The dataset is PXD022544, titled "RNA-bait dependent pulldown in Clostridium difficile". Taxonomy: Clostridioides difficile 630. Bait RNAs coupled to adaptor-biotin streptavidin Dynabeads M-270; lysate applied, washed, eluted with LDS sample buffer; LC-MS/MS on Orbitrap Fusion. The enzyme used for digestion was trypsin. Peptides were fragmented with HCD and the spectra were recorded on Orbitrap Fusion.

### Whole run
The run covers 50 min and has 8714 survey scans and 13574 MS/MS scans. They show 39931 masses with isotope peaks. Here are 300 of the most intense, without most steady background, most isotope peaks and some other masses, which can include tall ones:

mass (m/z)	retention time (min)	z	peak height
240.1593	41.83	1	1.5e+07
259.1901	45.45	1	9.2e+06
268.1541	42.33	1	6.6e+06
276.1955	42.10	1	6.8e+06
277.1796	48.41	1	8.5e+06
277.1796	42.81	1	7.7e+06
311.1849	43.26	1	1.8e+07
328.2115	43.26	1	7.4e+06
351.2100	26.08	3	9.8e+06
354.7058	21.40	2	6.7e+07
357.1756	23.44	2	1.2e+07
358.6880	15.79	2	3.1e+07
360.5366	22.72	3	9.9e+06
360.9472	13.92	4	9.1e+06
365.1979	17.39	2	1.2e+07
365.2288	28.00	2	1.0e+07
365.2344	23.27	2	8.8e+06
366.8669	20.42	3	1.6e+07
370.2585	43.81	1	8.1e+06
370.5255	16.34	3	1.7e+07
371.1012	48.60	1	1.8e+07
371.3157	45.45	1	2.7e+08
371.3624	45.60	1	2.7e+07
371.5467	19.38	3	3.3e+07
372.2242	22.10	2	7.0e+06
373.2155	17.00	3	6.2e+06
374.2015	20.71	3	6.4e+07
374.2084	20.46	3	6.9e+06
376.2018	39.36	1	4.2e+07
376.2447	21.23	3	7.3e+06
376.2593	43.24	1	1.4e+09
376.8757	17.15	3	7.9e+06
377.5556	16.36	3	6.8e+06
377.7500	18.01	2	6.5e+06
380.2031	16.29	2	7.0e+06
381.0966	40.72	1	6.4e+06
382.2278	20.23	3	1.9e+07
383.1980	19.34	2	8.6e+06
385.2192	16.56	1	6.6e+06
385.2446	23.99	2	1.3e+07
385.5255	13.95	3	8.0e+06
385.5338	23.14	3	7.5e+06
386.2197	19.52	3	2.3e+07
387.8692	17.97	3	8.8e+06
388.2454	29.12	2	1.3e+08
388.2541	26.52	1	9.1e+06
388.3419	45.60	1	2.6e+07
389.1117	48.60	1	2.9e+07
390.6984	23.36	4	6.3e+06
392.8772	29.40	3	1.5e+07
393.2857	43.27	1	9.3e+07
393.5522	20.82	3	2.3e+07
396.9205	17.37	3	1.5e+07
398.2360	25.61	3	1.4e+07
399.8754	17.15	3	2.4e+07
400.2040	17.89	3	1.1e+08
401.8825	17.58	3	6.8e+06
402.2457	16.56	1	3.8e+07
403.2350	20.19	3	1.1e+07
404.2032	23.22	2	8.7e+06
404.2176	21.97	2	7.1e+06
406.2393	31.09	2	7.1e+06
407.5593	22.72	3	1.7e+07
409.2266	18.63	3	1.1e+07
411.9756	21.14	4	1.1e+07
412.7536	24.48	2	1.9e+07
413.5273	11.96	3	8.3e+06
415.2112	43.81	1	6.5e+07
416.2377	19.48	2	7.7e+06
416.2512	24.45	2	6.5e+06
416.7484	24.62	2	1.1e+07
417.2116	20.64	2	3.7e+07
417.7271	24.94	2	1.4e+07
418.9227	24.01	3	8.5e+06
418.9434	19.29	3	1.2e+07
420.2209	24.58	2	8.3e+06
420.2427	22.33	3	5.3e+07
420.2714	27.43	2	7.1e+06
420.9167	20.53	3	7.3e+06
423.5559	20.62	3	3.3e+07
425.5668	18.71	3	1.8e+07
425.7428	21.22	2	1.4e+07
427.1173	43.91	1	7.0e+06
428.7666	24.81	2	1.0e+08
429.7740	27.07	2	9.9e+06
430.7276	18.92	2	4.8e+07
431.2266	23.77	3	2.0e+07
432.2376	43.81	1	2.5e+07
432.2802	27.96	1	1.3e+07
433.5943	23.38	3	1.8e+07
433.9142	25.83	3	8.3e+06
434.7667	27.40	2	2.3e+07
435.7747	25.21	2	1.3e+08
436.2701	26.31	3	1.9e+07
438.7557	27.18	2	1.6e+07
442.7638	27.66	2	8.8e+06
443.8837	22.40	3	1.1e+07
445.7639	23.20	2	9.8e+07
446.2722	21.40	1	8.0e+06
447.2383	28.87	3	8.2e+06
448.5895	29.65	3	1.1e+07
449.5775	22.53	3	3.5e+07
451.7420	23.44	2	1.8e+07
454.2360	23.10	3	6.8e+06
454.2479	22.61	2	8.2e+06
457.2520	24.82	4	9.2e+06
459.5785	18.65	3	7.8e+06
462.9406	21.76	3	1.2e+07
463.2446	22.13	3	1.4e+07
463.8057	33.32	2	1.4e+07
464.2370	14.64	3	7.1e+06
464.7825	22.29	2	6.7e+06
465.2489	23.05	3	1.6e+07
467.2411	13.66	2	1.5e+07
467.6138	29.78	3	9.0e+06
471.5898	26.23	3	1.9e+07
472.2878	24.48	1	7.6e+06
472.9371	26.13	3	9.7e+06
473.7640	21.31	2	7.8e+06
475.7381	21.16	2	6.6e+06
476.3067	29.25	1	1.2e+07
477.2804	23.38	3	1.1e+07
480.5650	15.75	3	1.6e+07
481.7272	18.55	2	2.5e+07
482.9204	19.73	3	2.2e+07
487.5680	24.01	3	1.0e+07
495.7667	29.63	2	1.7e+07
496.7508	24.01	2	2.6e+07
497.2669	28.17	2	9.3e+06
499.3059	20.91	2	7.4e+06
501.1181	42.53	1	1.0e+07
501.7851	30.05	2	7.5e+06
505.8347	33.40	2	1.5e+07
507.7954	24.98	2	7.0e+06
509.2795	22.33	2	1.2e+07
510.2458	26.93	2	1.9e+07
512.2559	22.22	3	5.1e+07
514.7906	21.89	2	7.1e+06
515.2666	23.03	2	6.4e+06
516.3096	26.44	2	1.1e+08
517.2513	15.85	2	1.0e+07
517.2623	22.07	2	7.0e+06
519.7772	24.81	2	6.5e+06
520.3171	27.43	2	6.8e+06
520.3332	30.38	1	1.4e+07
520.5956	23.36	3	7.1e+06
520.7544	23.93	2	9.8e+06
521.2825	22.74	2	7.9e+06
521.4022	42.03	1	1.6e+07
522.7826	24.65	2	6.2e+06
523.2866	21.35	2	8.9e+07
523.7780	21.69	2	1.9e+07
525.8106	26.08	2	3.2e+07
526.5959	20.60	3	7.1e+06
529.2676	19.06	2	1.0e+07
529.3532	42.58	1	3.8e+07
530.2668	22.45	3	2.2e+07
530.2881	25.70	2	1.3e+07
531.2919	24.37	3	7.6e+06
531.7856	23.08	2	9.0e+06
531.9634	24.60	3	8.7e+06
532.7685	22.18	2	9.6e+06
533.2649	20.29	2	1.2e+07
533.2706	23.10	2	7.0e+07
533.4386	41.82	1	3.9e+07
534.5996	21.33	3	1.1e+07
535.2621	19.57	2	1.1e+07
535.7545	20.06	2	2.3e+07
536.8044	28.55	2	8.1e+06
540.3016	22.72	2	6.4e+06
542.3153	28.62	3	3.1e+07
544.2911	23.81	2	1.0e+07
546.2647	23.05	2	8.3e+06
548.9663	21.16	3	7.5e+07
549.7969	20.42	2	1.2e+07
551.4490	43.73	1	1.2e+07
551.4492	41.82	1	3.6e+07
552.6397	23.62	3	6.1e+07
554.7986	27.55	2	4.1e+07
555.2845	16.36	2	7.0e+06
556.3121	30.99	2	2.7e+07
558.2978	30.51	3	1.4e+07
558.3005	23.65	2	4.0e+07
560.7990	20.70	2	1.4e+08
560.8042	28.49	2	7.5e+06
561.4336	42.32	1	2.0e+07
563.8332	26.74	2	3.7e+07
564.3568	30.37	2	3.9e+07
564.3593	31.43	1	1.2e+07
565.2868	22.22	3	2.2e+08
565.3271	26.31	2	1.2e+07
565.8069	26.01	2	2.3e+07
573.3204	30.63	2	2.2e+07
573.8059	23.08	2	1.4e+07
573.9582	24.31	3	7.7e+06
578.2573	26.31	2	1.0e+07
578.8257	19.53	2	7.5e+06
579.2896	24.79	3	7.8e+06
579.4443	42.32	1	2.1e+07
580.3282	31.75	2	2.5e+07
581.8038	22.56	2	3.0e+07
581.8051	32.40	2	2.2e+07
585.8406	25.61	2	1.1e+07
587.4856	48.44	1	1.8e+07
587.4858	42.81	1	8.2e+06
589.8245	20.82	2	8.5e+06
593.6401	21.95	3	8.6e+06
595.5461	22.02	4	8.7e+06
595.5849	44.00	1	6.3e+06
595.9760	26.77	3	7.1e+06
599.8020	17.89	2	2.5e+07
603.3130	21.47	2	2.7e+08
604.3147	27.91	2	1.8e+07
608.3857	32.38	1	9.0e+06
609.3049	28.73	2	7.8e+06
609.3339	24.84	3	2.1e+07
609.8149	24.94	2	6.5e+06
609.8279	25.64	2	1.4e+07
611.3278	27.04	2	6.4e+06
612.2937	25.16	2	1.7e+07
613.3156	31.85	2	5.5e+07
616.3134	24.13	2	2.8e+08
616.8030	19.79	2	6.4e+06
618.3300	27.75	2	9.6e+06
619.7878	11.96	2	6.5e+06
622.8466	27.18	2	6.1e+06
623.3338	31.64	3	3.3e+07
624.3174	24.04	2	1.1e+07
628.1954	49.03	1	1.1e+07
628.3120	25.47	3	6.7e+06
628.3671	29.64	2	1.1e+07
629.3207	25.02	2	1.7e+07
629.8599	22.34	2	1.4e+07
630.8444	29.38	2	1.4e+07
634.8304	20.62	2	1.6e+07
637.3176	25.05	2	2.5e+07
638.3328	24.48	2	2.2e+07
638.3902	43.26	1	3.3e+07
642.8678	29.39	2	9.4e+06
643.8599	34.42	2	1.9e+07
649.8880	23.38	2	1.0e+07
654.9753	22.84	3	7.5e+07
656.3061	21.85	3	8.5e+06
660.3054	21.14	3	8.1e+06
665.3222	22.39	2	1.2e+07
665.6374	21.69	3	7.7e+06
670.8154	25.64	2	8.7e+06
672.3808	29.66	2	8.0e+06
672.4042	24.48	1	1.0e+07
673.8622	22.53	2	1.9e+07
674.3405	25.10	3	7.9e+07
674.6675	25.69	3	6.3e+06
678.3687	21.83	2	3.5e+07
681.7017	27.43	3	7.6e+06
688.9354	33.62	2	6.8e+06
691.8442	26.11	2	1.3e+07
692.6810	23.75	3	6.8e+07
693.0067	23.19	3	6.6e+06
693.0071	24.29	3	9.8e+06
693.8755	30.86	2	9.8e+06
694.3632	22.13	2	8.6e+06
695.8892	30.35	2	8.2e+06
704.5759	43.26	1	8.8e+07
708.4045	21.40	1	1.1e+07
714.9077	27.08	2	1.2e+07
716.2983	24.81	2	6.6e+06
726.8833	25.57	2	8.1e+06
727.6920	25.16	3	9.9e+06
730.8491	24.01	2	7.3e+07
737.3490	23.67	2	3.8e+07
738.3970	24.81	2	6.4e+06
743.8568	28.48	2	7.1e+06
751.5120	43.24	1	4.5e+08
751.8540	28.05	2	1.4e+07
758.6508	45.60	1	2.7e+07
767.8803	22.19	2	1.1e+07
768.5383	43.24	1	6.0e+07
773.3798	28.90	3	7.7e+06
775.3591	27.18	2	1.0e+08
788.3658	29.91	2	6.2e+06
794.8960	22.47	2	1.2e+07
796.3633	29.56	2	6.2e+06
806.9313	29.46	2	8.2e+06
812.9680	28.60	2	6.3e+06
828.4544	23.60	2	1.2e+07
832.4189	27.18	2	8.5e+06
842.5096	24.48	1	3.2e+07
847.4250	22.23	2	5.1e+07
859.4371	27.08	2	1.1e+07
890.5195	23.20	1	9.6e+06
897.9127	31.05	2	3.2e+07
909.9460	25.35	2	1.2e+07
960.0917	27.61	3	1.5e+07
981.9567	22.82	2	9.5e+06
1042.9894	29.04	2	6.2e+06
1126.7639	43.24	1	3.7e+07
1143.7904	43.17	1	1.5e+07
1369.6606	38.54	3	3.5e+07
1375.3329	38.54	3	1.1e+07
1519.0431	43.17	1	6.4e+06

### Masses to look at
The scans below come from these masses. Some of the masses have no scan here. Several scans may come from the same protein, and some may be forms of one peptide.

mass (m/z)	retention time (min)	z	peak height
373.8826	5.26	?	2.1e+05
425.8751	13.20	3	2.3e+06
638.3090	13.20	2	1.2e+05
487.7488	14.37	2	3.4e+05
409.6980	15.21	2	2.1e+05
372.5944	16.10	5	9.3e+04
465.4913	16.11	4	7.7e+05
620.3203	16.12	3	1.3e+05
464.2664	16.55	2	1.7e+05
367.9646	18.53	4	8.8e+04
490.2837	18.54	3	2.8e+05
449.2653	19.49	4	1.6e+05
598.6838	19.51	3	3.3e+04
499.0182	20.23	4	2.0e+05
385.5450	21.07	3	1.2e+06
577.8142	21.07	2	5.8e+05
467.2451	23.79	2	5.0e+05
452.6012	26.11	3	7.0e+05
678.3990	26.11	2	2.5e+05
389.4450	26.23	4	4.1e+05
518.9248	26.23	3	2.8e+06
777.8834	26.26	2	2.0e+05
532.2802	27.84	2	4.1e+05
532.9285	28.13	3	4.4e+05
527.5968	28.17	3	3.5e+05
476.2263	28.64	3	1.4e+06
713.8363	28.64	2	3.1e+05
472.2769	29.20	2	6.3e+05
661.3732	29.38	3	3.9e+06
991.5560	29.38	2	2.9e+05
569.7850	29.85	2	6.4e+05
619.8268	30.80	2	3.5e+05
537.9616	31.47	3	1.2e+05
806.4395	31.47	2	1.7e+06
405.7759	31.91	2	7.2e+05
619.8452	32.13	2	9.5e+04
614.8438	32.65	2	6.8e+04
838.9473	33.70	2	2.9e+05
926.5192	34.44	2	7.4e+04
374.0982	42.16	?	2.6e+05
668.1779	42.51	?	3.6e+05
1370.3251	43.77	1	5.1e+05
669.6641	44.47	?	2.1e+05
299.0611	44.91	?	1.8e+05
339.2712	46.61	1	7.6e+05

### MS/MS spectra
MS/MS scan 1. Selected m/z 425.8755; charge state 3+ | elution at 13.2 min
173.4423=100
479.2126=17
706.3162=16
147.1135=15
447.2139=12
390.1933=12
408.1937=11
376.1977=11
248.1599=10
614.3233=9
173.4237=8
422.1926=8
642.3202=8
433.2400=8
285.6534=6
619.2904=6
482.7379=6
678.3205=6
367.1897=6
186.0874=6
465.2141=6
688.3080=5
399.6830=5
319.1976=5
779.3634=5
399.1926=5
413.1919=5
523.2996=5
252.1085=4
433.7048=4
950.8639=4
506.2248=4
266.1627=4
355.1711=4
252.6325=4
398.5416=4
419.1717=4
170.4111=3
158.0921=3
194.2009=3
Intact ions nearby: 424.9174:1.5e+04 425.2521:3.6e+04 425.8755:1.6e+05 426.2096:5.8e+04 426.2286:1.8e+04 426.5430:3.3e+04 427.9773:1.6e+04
Peaks accounted for: {"y1": 147.1135, "y2": 248.1599, "y3": 319.1976, "y4": 433.2400, "y5++": 285.6534, "b3": 419.1717, "b5": 619.2904, "b6": 706.3162, "b7++": 422.1926, "b8++": 479.2126, "b3-CH4SO": 355.1711, "b6-CH4SO": 642.3202, "b6-H2O": 688.3080, "b7-H2O++": 413.1919, "b9-NH3++": 506.2248, "a6": 678.3205}
Leading candidate: M[Oxidation]DRLSSHNATK (very high)

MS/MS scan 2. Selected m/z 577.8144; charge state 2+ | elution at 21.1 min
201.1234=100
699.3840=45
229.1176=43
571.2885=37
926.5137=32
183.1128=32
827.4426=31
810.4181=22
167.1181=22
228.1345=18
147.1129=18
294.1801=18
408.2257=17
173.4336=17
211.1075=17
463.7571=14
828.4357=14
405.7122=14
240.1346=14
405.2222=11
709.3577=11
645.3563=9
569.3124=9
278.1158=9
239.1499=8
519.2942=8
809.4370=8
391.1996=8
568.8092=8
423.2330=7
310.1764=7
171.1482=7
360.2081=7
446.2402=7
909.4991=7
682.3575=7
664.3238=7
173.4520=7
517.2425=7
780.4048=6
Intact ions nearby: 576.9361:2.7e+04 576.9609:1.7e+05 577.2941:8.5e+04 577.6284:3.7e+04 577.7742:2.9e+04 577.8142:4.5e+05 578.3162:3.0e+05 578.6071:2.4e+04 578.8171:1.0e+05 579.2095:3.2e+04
Peaks accounted for: {"y1": 147.1129, "y2": 294.1801, "y3": 408.2257, "y4": 571.2885, "y5": 699.3840, "y6": 827.4426, "y7": 926.5137, "y7++": 463.7571, "b2": 229.1176, "y3-NH3": 391.1996, "y5-NH3": 682.3575, "y6-NH3": 810.4181, "y6-NH3++": 405.7122, "b2-H2O": 211.1075, "b3-H2O": 310.1764, "a2": 201.1234, "precursor-H2O++": 568.8092, "internal VQ": 228.1345, "internal YN": 278.1158, "internal VQKY": 519.2942, "precursor-H2O++ isotope": 569.3124}
Leading candidate: EVVQKYNFK (very high)

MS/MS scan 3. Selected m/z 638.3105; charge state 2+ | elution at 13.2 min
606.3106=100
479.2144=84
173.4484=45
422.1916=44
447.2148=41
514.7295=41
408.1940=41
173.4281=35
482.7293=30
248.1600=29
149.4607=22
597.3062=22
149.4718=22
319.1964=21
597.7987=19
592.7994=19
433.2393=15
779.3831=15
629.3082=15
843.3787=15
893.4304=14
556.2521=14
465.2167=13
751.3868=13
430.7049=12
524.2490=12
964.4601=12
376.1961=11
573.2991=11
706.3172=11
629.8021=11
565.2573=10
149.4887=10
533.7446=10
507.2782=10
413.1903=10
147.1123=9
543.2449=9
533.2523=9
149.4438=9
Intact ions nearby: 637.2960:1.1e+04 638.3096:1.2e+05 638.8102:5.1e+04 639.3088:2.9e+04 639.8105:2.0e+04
Same neutral mass as scan 1, at another charge and at about the same time. The peaks in common include scan 1's b6, b7++, b8++, y1, y2, y3 and y4.
Peaks accounted for: {"y1": 147.1123, "y2": 248.1600, "y3": 319.1964, "y4": 433.2393, "y9++": 507.2782, "b6": 706.3172, "b7": 843.3787, "b7++": 422.1916, "b8++": 479.2144, "b9++": 514.7295, "b10++": 565.2573, "b7-CH4SO": 779.3831, "b7-H2O++": 413.1903, "b9-CH4SO": 964.4601, "b10-H2O++": 556.2521, "precursor-CH4SO++": 606.3106, "precursor-H2O++": 629.3082, "precursor-NH3++": 629.8021}
Leading candidate: M[Oxidation]DRLSSHNATK (very high)

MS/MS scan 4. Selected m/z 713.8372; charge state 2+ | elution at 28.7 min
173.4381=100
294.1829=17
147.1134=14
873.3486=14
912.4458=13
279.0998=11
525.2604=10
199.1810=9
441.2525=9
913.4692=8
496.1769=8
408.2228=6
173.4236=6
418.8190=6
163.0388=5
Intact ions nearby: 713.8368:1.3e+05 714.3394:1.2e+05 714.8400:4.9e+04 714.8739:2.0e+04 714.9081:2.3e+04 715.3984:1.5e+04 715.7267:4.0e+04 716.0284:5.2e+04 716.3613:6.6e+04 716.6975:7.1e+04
Peaks accounted for: {"y1": 147.1134, "y2": 294.1829, "y3": 441.2525, "y7": 912.4458, "y8++": 525.2604, "b2": 279.0998, "b7": 873.3486}
Leading candidate: YDVHNEDIFFK (very high)

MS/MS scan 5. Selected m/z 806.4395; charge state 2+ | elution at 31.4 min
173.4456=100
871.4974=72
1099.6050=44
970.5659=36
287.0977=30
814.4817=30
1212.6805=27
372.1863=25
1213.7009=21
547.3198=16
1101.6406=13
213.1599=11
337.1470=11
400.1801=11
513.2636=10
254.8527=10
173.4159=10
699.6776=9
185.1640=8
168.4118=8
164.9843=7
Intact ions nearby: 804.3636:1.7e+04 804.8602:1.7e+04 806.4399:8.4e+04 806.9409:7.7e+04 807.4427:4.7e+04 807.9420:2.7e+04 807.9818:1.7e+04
Peaks accounted for: {"y5": 547.3198, "y8": 814.4817, "y9": 871.4974, "y10": 970.5659, "y11": 1099.6050, "y12": 1212.6805, "b3": 287.0977, "b4": 400.1801, "b5": 513.2636, "a4": 372.1863}
Leading candidate: GDNIIEVGPGIGTLTR (high)

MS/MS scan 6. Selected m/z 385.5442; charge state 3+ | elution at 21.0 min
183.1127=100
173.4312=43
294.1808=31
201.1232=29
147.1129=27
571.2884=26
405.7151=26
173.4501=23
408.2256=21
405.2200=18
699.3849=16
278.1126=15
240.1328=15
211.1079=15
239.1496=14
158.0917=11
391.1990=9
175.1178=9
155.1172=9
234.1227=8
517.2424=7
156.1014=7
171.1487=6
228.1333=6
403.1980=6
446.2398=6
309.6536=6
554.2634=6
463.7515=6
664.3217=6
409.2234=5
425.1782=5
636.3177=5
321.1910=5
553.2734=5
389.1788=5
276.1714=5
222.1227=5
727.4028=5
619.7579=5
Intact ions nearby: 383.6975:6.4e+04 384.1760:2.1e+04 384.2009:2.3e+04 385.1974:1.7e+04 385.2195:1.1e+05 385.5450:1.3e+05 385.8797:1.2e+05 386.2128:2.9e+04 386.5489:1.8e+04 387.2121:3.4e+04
Same neutral mass as scan 2, at another charge and at about the same time. Shared peaks include scan 2's y1, y2, y3, y4, y5 and y7++.
Peaks accounted for: {"y1": 147.1129, "y2": 294.1808, "y3": 408.2256, "y4": 571.2884, "y5": 699.3849, "y7++": 463.7515, "y2-H2O": 276.1714, "y3-NH3": 391.1990, "y4-H2O": 553.2734, "y4-NH3": 554.2634, "y6-NH3++": 405.7151, "b2-H2O": 211.1079, "a2": 201.1232}
Leading candidate: EVVQKYNFK (very high)

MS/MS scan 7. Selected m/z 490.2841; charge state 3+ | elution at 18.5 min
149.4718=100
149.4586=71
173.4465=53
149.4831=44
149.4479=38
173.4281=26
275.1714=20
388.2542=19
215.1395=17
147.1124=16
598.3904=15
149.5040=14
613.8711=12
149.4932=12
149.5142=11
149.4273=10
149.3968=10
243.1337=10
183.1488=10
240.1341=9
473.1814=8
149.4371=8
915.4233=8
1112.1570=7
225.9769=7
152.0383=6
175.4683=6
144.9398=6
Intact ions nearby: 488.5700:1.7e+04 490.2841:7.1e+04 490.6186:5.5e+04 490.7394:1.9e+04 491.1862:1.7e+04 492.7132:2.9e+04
Peaks accounted for: {"y1": 147.1124, "y3": 275.1714, "y4": 388.2542, "y6": 598.3904, "b2": 243.1337, "a2": 215.1395}
Leading candidate: IEKEKNEPIIGAK (high)

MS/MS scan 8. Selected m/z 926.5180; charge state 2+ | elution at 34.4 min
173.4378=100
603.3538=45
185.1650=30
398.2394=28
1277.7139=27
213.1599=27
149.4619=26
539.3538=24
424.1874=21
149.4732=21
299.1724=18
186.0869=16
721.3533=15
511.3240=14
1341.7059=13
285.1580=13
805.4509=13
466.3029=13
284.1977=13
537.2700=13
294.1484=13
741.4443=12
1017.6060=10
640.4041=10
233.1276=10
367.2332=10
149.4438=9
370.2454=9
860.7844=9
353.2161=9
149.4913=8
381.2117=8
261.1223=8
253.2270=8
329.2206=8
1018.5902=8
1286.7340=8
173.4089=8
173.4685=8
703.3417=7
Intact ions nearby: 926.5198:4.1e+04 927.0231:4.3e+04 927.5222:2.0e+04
Peaks accounted for: {"y2": 294.1484, "y5": 603.3538, "y7": 805.4509, "y11": 1341.7059, "b2": 213.1599, "b3": 284.1977, "b4": 398.2394, "b5": 511.3240, "y3-CH4SO": 329.2206, "y5-CH4SO": 539.3538, "y6-CH4SO": 640.4041, "y11-CH4SO": 1277.7139, "b4-NH3": 381.2117, "a2": 185.1650, "a4": 370.2454, "internal VAN": 285.1580, "internal ANL": 299.1724, "internal PYY": 424.1874, "internal LPYY": 537.2700}
Leading candidate: LVANLPYYITTPIVM[Oxidation]K (high)

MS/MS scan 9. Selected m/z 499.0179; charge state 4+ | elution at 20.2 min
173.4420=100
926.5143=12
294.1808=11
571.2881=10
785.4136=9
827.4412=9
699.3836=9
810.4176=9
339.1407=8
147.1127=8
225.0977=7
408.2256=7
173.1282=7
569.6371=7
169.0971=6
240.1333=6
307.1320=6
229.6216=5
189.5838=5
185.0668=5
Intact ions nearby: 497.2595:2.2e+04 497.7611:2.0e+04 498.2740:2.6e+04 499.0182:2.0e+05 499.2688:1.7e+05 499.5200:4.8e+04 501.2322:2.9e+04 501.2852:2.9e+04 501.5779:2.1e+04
Compared with scan 2, this peptide measures about 838.43 Da heavier. Recurring here: that scan's y1, y2, y3, y4, y5, y6 and y7.
Peaks accounted for: {"y1": 147.1127, "y2": 294.1808, "y3": 408.2256, "y4": 571.2881, "y5": 699.3836, "y6": 827.4412, "y7": 926.5143, "y6-NH3": 810.4176, "a2": 173.1282, "internal SHN": 339.1407}
Leading candidate: LSSHNATKEVVQKYNFK (high)

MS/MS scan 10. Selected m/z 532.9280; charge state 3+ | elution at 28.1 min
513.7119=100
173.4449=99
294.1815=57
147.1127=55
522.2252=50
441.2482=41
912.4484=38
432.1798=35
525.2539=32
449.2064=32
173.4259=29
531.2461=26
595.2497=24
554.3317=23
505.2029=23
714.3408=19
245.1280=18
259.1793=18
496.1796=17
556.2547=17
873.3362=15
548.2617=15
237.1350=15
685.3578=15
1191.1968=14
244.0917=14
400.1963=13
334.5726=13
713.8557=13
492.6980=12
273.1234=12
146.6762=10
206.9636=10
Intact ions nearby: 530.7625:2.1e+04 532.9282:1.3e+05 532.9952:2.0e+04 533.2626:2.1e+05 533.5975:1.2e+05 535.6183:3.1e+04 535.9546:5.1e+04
Relative to scan 4, the neutral mass is about 170.10 Da heavier. The peaks in common include scan 4's y1, y2, y3, y7 and y8++. Moved by the same mass: that scan's b2 to 449.2064 (b3 here).
Peaks accounted for: {"y1": 147.1127, "y2": 294.1815, "y3": 441.2482, "y4": 554.3317, "y7": 912.4484, "y8++": 525.2539, "b3": 449.2064, "b4": 548.2617, "b6++": 400.1963, "b8++": 522.2252, "b3-NH3": 432.1798, "b4-NH3": 531.2461, "b8-NH3++": 513.7119, "internal VH": 237.1350, "internal NE": 244.0917, "internal HNED": 496.1796}
Leading candidate: [Acetyl]-KYDVHNEDIFFK (high)

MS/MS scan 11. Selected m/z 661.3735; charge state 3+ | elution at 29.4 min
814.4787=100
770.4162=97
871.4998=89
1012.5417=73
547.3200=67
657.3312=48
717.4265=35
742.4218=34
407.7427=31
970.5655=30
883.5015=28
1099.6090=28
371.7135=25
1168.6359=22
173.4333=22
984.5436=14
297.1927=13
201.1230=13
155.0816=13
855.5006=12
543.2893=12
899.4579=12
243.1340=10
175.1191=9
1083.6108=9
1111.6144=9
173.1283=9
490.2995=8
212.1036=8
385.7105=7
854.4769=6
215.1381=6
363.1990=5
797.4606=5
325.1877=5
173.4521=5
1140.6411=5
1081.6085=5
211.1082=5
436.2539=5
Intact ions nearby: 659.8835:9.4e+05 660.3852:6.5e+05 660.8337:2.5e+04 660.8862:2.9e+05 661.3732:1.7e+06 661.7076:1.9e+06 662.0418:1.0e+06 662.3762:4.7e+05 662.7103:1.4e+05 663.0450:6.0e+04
Compared with scan 5, the neutral mass is about 370.23 Da heavier. Shared peaks include that scan's y5, y8, y9, y10 and y11. Moved by the same mass: that scan's b3 to 657.3312 (b6 here), b4 to 770.4162 (b7 here), b5 to 883.5015 (b8 here).
Peaks accounted for: {"y1": 175.1191, "y4": 490.2995, "y5": 547.3200, "y7": 717.4265, "y8": 814.4787, "y8++": 407.7427, "y9": 871.4998, "y9++": 436.2539, "y10": 970.5655, "y11": 1099.6090, "b2": 215.1381, "b5": 543.2893, "b6": 657.3312, "b7": 770.4162, "b7++": 385.7105, "b8": 883.5015, "b9": 1012.5417, "b10": 1111.6144, "b11": 1168.6359, "y9-NH3": 854.4769, "y11-H2O": 1081.6085, "a7": 742.4218, "a8": 855.5006, "a9": 984.5436, "a10": 1083.6108, "a11": 1140.6411, "internal GP": 155.0816, "internal GPG": 212.1036, "internal IE": 243.1340, "internal GPGI": 325.1877}
Leading candidate: ITRGDNIIEVGPGIGTLTR (very high)

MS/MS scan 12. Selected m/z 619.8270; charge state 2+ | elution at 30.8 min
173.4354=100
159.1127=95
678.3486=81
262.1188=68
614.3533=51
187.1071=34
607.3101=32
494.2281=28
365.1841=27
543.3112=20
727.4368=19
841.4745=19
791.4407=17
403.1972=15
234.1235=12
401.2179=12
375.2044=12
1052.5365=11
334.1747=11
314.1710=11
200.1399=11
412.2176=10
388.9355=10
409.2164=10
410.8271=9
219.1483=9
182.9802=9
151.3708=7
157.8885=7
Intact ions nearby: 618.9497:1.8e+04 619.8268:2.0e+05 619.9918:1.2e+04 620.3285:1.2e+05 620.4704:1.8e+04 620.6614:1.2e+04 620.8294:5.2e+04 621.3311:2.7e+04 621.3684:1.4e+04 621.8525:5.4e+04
Peaks accounted for: {"y3": 365.1841, "y4": 494.2281, "y5": 607.3101, "y6": 678.3486, "y9": 1052.5365, "b2": 187.1071, "b3": 334.1747, "y2-H2O": 200.1399, "y5-CH4SO": 543.3112, "y6-CH4SO": 614.3533, "y7-CH4SO": 727.4368, "y8-CH4SO": 841.4745, "a2": 159.1127, "internal FN-CO": 234.1235, "internal FN": 262.1188, "internal AIE": 314.1710, "internal FNI": 375.2044}
Leading candidate: SVFNIAIEM[Oxidation]AK (very high)

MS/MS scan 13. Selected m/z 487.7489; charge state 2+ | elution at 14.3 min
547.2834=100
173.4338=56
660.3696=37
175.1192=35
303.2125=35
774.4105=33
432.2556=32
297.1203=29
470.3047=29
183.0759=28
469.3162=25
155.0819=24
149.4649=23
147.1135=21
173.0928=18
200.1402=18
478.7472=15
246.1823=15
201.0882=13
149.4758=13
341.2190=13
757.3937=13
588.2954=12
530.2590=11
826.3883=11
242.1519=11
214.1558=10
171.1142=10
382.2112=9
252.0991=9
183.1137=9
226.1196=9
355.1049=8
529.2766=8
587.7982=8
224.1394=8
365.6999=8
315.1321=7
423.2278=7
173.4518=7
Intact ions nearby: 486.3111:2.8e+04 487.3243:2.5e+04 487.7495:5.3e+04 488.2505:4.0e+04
Peaks accounted for: {"y1": 175.1192, "y2": 303.2125, "y3": 432.2556, "y4": 547.2834, "y5": 660.3696, "y6": 774.4105, "y7++": 423.2278, "b2": 201.0882, "b3": 315.1321, "y4-H2O": 529.2766, "y4-NH3": 530.2590, "y6-NH3": 757.3937, "b2-H2O": 183.0759, "b3-H2O": 297.1203, "a2": 173.0928, "precursor-H2O++": 478.7472}
Leading candidate: EANIDEKR (very high)

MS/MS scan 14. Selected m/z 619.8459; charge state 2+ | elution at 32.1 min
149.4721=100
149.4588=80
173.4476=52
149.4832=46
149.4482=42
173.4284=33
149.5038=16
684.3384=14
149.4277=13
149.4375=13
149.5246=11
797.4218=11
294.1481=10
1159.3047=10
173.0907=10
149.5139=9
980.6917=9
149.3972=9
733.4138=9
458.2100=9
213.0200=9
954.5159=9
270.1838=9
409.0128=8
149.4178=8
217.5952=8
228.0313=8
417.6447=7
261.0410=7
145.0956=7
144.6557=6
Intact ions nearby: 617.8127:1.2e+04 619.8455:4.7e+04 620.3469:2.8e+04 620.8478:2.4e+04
Peaks accounted for: {"y2": 294.1481, "y5": 684.3384, "y6": 797.4218, "b2": 173.0907, "a2": 145.0956}
Leading candidate: ATLGVLNYIM[Oxidation]K (high)

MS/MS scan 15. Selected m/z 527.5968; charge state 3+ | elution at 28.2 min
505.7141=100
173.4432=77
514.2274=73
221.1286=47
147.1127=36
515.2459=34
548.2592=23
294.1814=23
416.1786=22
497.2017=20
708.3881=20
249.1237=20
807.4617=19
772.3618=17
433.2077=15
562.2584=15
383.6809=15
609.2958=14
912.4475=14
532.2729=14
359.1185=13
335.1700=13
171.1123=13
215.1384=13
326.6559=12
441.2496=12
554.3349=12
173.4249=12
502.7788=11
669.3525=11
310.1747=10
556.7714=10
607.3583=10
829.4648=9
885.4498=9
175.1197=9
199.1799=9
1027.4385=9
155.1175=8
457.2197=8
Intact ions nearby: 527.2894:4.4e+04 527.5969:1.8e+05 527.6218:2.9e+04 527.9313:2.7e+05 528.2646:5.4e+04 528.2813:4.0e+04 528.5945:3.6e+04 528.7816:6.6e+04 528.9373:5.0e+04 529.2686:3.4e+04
Compared with scan 10, this peptide measures about 15.99 Da lighter. Recurring here: that scan's y1, y2, y3, y4 and y7. Moved by the same mass, divided by the ion's charge: that scan's b3 to 433.2077, b4 to 532.2729, b8++ to 514.2274.
Peaks accounted for: {"y1": 147.1127, "y2": 294.1814, "y3": 441.2496, "y3++": 221.1286, "y4": 554.3349, "y5": 669.3525, "y7": 912.4475, "b1": 155.1175, "b3": 433.2077, "b4": 532.2729, "b5++": 335.1700, "b8": 1027.4385, "b8++": 514.2274, "b3-NH3": 416.1786, "b4-NH3": 515.2459, "b5-NH3++": 326.6559, "b6-NH3++": 383.6809, "b8-NH3++": 505.7141, "b9-NH3++": 562.2584, "internal NED": 359.1185}
Leading candidate: [Delta:H(2)C(2)]-KYDVHNEDIFFK (high)

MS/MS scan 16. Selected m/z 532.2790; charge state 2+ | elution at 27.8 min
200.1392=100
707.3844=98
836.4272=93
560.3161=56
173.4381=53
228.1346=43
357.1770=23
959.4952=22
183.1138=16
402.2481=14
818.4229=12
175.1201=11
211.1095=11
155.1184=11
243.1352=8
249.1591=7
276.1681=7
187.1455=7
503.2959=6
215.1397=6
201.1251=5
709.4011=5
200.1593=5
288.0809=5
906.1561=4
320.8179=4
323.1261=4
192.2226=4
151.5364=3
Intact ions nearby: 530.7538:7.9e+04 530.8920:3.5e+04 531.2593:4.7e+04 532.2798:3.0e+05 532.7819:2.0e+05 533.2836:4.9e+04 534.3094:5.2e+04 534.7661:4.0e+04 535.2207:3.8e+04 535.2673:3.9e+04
Peaks accounted for: {"y1": 175.1201, "y4": 402.2481, "y5": 503.2959, "y6": 560.3161, "y7": 707.3844, "y8": 836.4272, "b2": 228.1346, "b3": 357.1770, "y8-H2O": 818.4229, "b2-NH3": 211.1095, "a2": 200.1392, "internal LE-CO": 215.1397, "internal LE": 243.1352}
Leading candidate: NLEFGTGGLR (very high)

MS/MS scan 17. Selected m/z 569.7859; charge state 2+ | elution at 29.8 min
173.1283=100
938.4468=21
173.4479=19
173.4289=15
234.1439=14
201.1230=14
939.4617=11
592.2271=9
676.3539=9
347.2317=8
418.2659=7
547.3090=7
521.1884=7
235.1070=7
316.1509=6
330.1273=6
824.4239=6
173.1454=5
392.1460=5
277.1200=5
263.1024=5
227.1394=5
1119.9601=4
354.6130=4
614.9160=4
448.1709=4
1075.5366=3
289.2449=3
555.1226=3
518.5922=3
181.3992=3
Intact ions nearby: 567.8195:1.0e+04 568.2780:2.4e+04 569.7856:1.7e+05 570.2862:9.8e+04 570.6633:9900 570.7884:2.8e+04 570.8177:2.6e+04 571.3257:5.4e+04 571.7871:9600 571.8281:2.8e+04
Peaks accounted for: {"y2": 234.1439, "y3": 347.2317, "y4": 418.2659, "y5": 547.3090, "y6": 676.3539, "y8": 938.4468, "b2": 201.1230, "b3": 316.1509, "a2": 173.1283, "internal DF-CO": 235.1070, "internal DF": 263.1024, "internal FE": 277.1200, "internal EEA": 330.1273, "internal DFE": 392.1460, "internal DFEE": 521.1884}
Leading candidate: SIDFEEALSK (very high)

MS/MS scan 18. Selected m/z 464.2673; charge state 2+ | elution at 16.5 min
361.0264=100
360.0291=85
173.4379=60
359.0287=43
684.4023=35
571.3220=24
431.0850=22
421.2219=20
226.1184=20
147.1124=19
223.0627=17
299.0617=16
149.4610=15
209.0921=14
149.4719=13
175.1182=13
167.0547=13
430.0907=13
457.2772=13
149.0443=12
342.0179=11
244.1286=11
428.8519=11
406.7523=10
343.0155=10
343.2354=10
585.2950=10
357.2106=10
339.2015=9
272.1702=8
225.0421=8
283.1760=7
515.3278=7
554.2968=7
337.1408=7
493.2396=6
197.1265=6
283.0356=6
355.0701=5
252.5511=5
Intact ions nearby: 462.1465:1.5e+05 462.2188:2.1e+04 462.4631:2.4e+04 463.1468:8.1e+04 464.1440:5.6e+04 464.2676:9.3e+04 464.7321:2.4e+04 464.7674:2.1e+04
Peaks accounted for: {"y1": 147.1124, "y3": 343.2354, "y5": 457.2772, "y6": 571.3220, "y7": 684.4023, "y8++": 406.7523, "b2": 244.1286, "b3": 357.2106, "b6": 585.2950, "y6-NH3": 554.2968, "b2-H2O": 226.1184, "b3-H2O": 339.2015}
Leading candidate: DKLNGGPVK (very high)

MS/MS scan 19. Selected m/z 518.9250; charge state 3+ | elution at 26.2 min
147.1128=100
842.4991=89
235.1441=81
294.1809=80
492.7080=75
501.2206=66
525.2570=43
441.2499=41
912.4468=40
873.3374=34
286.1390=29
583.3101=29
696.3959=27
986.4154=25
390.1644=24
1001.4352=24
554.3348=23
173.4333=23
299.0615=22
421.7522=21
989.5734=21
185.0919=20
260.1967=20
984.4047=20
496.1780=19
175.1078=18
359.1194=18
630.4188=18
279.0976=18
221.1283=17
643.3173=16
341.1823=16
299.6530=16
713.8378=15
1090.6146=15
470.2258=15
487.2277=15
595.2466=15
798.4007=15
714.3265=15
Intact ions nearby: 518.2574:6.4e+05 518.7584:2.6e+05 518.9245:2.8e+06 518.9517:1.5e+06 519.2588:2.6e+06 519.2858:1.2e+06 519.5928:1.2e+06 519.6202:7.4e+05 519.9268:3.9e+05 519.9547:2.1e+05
Against scan 15, this peptide measures about 26.02 Da lighter. The peaks in common include scan 15's y1, y2, y3, y3++, y4 and y7. Moved by the same mass, divided by the ion's charge: scan 15's b8 to 1001.4352, b8++ to 501.2206.
Peaks accounted for: {"y1": 147.1128, "y2": 294.1809, "y3": 441.2499, "y3++": 221.1283, "y4": 554.3348, "y6": 798.4007, "y7": 912.4468, "y8++": 525.2570, "y11++": 713.8378, "b5": 643.3173, "b8": 1001.4352, "b8++": 501.2206, "b3-NH3": 390.1644, "b8-NH3": 984.4047, "b8-NH3++": 492.7080, "internal YD": 279.0976, "internal NED": 359.1194, "internal HNED": 496.1780}
Leading candidate: KYDVHNEDIFFK (very high)

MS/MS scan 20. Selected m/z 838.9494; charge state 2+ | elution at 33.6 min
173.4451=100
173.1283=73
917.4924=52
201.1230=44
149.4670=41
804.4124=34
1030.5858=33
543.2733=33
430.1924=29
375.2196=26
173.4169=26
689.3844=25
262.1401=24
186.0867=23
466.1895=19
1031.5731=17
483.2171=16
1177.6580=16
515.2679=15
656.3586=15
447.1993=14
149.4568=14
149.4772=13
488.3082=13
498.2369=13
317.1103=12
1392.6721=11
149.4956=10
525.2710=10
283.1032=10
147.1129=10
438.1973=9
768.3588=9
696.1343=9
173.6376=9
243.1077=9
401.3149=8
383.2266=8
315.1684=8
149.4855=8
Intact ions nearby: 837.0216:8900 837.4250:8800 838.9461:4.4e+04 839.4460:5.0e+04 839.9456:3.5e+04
Peaks accounted for: {"y1": 147.1129, "y2": 262.1401, "y3": 375.2196, "y4": 488.3082, "y6": 689.3844, "y7": 804.4124, "y8": 917.4924, "y9": 1030.5858, "y10": 1177.6580, "b2": 201.1230, "b5-NH3": 483.2171, "a2": 173.1283, "internal GQ": 186.0867, "internal QN": 243.1077, "internal SNI": 315.1684, "internal DSN": 317.1103, "internal IDSN": 430.1924, "internal GQNF": 447.1993}
Leading candidate: SLGQNFLIDSNIIDK (very high)

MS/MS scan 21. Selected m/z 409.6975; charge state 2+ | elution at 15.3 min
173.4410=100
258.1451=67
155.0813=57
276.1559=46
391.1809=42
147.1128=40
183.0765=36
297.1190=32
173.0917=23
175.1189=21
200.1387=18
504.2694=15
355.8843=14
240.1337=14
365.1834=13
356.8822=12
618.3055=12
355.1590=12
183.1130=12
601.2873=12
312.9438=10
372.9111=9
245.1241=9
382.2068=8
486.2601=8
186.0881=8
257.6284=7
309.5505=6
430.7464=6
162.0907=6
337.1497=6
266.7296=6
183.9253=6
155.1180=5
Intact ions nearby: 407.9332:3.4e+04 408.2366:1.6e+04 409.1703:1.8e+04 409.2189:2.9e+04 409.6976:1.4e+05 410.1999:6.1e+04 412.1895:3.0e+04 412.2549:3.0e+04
Against scan 13, this peptide measures about 156.10 Da lighter. Moved by the same mass: that scan's y2 to 147.1128 (y1 here), y3 to 276.1559 (y2 here), y4 to 391.1809 (y3 here), y5 to 504.2694 (y4 here), y6 to 618.3055 (y5 here).
Peaks accounted for: {"y1": 147.1128, "y2": 276.1559, "y3": 391.1809, "y4": 504.2694, "y5": 618.3055, "y2-H2O": 258.1451, "y4-H2O": 486.2601, "y5-NH3": 601.2873, "b2-H2O": 183.0765, "b3-H2O": 297.1190, "a2": 173.0917, "internal AN": 186.0881}
Leading candidate: EANIDEK (high)

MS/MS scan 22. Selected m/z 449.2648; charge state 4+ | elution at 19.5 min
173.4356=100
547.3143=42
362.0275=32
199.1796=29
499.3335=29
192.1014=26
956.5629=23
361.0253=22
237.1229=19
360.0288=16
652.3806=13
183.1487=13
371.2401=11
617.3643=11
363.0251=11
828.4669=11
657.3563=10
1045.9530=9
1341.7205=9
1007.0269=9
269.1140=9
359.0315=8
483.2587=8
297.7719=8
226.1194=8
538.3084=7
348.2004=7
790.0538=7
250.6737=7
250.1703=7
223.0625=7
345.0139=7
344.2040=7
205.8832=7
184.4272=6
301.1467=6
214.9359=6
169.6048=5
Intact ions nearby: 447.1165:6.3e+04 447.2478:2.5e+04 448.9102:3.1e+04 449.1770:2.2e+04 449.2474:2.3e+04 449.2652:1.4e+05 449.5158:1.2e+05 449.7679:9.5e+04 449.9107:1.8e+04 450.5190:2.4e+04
Peaks accounted for: {"y4": 499.3335, "y4++": 250.1703, "y6++": 371.2401, "y9": 956.5629, "y10++": 547.3143, "y12++": 652.3806, "y10-H2O++": 538.3084, "a2": 199.1796, "internal PIH": 348.2004}
Leading candidate: IIYTPIHGTGNKPVRK (high)

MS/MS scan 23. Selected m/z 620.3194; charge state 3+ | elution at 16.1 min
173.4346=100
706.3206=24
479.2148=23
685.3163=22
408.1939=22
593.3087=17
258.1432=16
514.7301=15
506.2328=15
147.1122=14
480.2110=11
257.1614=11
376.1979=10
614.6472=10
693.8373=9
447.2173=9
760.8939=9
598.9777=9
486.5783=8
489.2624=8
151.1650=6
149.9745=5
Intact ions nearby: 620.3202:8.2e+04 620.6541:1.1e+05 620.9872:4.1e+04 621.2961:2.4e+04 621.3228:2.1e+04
Compared with scan 3, this peptide measures about 583.33 Da heavier. The peaks in common include scan 3's b6, b8++, b9++ and y1.
Peaks accounted for: {"y1": 147.1122, "b6": 706.3206, "b8++": 479.2148, "b9++": 514.7301, "b12++": 693.8373, "y2-H2O": 257.1614, "y2-NH3": 258.1432, "b12-NH3++": 685.3163, "precursor-NH3+++": 614.6472}
Leading candidate: M[Oxidation]DRLSSHNATKEVVQK (high)

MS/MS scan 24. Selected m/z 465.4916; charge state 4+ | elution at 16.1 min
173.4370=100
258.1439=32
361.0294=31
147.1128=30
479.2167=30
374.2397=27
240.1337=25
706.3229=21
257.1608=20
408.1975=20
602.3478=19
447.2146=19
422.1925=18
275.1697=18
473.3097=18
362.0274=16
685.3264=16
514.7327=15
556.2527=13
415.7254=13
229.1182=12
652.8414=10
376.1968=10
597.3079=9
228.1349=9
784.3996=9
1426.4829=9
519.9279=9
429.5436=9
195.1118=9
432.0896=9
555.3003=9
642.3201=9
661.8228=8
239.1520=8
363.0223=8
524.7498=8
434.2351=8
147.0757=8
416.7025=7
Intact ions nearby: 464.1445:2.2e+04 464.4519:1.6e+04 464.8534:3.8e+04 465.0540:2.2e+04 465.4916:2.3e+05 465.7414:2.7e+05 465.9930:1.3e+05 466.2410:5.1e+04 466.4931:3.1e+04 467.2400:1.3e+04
Same neutral mass as scan 23, in a different charge state and at about the same time. The peaks in common include that scan's b6, b8++, b9++ and y1.
Peaks accounted for: {"y1": 147.1128, "y2": 275.1697, "y3": 374.2397, "y4": 473.3097, "y5": 602.3478, "b6": 706.3229, "b7++": 422.1925, "b8++": 479.2167, "b9++": 514.7327, "y2-H2O": 257.1608, "y2-NH3": 258.1439, "b6-CH4SO": 642.3201, "b10-H2O++": 556.2527}
Leading candidate: M[Oxidation]DRLSSHNATKEVVQK (very high)

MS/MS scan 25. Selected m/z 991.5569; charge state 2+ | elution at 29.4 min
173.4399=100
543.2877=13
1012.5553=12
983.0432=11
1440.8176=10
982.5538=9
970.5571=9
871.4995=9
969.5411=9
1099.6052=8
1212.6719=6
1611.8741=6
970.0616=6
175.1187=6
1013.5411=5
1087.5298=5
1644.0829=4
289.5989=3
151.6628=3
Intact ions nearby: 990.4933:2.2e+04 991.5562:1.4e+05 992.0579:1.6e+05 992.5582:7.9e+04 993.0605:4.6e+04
Same neutral mass as scan 11, in a different charge state and at about the same time. The peaks in common include that scan's b5, b9, y1, y9, y10 and y11.
Peaks accounted for: {"y1": 175.1187, "y9": 871.4995, "y10": 970.5571, "y11": 1099.6052, "y12": 1212.6719, "y16": 1611.8741, "b5": 543.2877, "b9": 1012.5553, "precursor-H2O++": 982.5538, "precursor-NH3++": 983.0432}
Leading candidate: ITRGDNIIEVGPGIGTLTR (high)

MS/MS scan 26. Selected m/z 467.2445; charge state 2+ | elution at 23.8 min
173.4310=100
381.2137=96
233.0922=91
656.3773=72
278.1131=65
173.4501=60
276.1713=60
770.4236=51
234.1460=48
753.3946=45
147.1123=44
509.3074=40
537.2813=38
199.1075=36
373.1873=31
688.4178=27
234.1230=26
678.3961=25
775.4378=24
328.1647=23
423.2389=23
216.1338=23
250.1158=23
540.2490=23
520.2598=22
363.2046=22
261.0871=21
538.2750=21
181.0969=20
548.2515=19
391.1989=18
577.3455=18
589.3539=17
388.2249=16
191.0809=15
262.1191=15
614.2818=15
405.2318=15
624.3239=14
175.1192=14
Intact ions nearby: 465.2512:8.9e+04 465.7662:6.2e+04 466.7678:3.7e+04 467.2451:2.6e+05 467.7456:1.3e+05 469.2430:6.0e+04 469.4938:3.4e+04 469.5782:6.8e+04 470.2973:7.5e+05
Peaks accounted for: {"y1": 147.1123, "y2": 234.1460, "y3": 381.2137, "y4": 509.3074, "y5": 656.3773, "y6": 770.4236, "b2": 278.1131, "y2-H2O": 216.1338, "y3-H2O": 363.2046, "y6-NH3": 753.3946, "b2-NH3": 261.0871, "a2": 250.1158, "internal FKF": 423.2389, "internal NFKF": 537.2813}
Leading candidate: YNFKFSK (very high)

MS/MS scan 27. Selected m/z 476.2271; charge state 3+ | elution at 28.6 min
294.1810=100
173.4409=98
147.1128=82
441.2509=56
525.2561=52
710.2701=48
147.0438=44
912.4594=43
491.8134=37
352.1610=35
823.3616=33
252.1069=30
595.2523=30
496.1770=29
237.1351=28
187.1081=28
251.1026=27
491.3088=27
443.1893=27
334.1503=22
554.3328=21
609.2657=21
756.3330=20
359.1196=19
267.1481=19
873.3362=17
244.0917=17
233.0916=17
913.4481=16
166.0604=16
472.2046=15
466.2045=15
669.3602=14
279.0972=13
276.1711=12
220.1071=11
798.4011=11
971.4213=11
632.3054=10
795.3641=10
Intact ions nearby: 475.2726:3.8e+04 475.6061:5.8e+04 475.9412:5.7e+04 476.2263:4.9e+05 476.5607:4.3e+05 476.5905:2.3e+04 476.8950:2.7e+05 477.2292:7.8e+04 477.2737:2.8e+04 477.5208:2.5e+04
The same neutral mass as scan 4, at another charge and at about the same time. Shared peaks include that scan's b2, b7, y1, y2, y3 and y8++.
Peaks accounted for: {"y1": 147.1128, "y2": 294.1810, "y3": 441.2509, "y4": 554.3328, "y5": 669.3602, "y6": 798.4011, "y8++": 525.2561, "y10++": 632.3054, "b2": 279.0972, "b7": 873.3362, "y2-H2O": 276.1711, "a2": 251.1026, "internal DVH": 352.1610, "internal NED": 359.1196, "internal DVHN": 466.2045, "internal NEDI": 472.2046, "internal HNED": 496.1770}
Leading candidate: YDVHNEDIFFK (very high)

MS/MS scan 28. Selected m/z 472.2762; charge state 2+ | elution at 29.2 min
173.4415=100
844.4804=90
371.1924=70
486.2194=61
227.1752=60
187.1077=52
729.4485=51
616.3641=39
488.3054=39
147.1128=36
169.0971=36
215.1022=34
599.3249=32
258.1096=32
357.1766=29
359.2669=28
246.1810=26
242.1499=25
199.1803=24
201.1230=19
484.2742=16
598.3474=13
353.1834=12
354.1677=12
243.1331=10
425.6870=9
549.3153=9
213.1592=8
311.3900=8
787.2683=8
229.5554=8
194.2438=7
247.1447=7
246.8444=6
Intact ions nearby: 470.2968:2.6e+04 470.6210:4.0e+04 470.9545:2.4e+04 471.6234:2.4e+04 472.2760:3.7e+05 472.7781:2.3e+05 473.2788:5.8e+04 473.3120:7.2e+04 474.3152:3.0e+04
Peaks accounted for: {"y1": 147.1128, "y2": 246.1810, "y3": 359.2669, "y4": 488.3054, "y5": 616.3641, "y6": 729.4485, "y7": 844.4804, "b2": 215.1022, "y5-H2O": 598.3474, "a2": 187.1077, "internal LV": 213.1592, "internal IQ": 242.1499, "internal EL": 243.1331, "internal QE": 258.1096, "internal IQE-H2O": 353.1834, "internal DIQ": 357.1766, "internal IQE": 371.1924, "internal IQEL": 484.2742, "internal DIQE": 486.2194}
Leading candidate: VDIQELVK (very high)

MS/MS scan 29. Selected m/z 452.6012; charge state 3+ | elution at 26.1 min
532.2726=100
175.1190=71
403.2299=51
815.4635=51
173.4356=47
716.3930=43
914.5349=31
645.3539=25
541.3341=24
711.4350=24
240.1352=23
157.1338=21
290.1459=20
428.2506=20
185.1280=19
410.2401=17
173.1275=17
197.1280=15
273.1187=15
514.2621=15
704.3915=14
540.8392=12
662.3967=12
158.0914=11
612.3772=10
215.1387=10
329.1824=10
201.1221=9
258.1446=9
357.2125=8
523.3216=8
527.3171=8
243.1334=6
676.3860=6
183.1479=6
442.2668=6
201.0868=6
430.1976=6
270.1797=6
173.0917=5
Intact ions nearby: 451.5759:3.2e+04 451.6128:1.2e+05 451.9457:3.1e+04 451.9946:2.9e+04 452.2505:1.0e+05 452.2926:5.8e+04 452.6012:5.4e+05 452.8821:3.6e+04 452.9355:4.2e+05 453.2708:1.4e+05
Peaks accounted for: {"y1": 175.1190, "y2": 290.1459, "y3": 403.2299, "y4": 532.2726, "y5": 645.3539, "y6": 716.3930, "y7": 815.4635, "y8": 914.5349, "b2": 185.1280, "b4": 442.2668, "b5": 541.3341, "b7": 711.4350, "y1-NH3": 158.0914, "y2-NH3": 273.1187, "y4-H2O": 514.2621, "b5-H2O": 523.3216, "a2": 157.1338, "internal AE-CO": 173.0917, "internal AE": 201.0868, "internal IE-CO": 215.1387, "internal EK-H2O": 240.1352, "internal IE": 243.1334, "internal EK": 258.1446, "internal VVA": 270.1797, "internal AEK": 329.1824, "internal EKV": 357.2125, "internal AEKV": 428.2506}
Leading candidate: IAEKVVAIEIDR (very high)

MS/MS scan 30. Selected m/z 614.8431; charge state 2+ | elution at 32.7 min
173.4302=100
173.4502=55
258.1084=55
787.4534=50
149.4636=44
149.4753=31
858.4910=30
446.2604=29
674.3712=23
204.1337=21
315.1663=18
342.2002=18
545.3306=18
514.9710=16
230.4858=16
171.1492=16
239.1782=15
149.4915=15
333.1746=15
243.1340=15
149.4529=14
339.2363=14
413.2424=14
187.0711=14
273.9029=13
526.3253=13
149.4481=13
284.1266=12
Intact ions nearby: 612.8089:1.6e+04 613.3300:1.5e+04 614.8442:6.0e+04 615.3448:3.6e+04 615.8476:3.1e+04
Peaks accounted for: {"y2": 204.1337, "y3": 333.1746, "y4": 446.2604, "y5": 545.3306, "y6": 674.3712, "y7": 787.4534, "y8": 858.4910, "b3": 258.1084, "y3-H2O": 315.1663, "internal IEV": 342.2002}
Leading candidate: AGELAIEVLEGK (very high)

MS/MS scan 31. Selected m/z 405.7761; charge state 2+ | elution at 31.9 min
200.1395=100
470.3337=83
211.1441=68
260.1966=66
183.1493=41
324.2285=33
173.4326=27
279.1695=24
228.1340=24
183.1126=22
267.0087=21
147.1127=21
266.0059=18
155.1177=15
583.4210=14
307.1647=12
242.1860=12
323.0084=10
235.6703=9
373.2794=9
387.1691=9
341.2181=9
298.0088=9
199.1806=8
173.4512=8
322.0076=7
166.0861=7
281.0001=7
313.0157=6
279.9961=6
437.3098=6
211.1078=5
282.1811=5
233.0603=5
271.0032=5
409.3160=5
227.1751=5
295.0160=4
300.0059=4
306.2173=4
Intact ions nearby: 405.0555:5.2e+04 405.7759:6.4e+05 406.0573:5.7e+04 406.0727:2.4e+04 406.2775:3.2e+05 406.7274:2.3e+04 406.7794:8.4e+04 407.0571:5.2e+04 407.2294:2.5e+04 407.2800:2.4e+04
Peaks accounted for: {"y1": 147.1127, "y2": 260.1966, "y3": 373.2794, "y4": 470.3337, "y4++": 235.6703, "y5": 583.4210, "b2": 228.1340, "b3": 341.2181, "y2-H2O": 242.1860, "b2-NH3": 211.1078, "a2": 200.1395, "internal IP-CO": 183.1493, "internal LI-CO": 199.1806, "internal IP": 211.1441, "internal LI": 227.1751, "internal LIP": 324.2285, "internal LIPI": 437.3098}
Leading candidate: NLIPILK (moderate)

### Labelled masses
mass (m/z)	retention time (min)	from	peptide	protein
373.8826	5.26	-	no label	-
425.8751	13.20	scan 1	M[Oxidation]DRLSSHNATK	rsmA
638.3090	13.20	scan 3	M[Oxidation]DRLSSHNATK	rsmA
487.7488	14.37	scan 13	EANIDEKR	rsmA
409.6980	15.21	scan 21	EANIDEK	rsmA
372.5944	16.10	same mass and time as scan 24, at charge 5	M[Oxidation]DRLSSHNATKEVVQK	rsmA
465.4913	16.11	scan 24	M[Oxidation]DRLSSHNATKEVVQK	rsmA
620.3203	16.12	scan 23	M[Oxidation]DRLSSHNATKEVVQK	rsmA
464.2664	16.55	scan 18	DKLNGGPVK	rsmA
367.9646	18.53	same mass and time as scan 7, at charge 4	IEKEKNEPIIGAK	Polysaccharide deacetylase (Q18C42)
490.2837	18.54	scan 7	IEKEKNEPIIGAK	Polysaccharide deacetylase (Q18C42)
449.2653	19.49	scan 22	IIYTPIHGTGNKPVRK	pgmA
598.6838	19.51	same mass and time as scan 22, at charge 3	IIYTPIHGTGNKPVRK	pgmA
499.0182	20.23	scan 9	LSSHNATKEVVQKYNFK	rsmA
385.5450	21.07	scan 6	EVVQKYNFK	rsmA
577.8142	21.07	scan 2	EVVQKYNFK	rsmA
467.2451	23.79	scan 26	YNFKFSK	rsmA
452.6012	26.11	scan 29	IAEKVVAIEIDR	rsmA
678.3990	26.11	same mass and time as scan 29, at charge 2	IAEKVVAIEIDR	rsmA
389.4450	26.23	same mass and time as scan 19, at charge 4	KYDVHNEDIFFK	rsmA
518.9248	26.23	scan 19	KYDVHNEDIFFK	rsmA
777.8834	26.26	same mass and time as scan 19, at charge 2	KYDVHNEDIFFK	rsmA
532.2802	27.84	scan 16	NLEFGTGGLR	pgmA
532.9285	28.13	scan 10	[Acetyl]-KYDVHNEDIFFK	rsmA
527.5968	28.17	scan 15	[Delta:H(2)C(2)]-KYDVHNEDIFFK	rsmA
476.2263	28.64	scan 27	YDVHNEDIFFK	rsmA
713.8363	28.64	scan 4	YDVHNEDIFFK	rsmA
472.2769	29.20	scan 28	VDIQELVK	rsmA
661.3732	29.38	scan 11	ITRGDNIIEVGPGIGTLTR	rsmA
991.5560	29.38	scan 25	ITRGDNIIEVGPGIGTLTR	rsmA
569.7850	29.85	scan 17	SIDFEEALSK	pgmA
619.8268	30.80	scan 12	SVFNIAIEM[Oxidation]AK	pgmA
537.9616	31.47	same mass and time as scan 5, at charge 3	GDNIIEVGPGIGTLTR	rsmA
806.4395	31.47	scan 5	GDNIIEVGPGIGTLTR	rsmA
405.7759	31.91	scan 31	NLIPILK (uncertain)	rsmA, if the peptide is right
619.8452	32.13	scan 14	ATLGVLNYIM[Oxidation]K	pgmA
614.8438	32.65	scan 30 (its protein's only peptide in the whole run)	AGELAIEVLEGK	ABC-type transport system, sugar-family extracellular solute-binding protein (Q18A71) (rests on one peptide)
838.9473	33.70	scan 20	SLGQNFLIDSNIIDK	rsmA
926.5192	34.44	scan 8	LVANLPYYITTPIVM[Oxidation]K	rsmA
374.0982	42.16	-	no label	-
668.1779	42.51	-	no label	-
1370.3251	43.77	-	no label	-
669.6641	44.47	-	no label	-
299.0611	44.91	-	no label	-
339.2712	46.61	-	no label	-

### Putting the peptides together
- Scans 1, 2, 3, 4, 5, 6, 8, 9, 10, 11, 13, 15, 18, 19, 20, 21, 23, 24, 25, 26, 27, 28 and 29: 16 peptides of Ribosomal RNA small subunit methyltransferase A (rsmA, Q181C1). These scans cover residues 1-38, 45-63, 68-79, 105-137, 213-224 and 258-265 of its 289 residues. Scan 31 may belong here too.
- Scans 12, 14, 16, 17 and 22: 5 peptides of Phosphoglucomutase (pgmA, Q183L5). These scans cover residues 41-50, 68-78, 189-198, 235-250 and 285-295 of its 568 residues.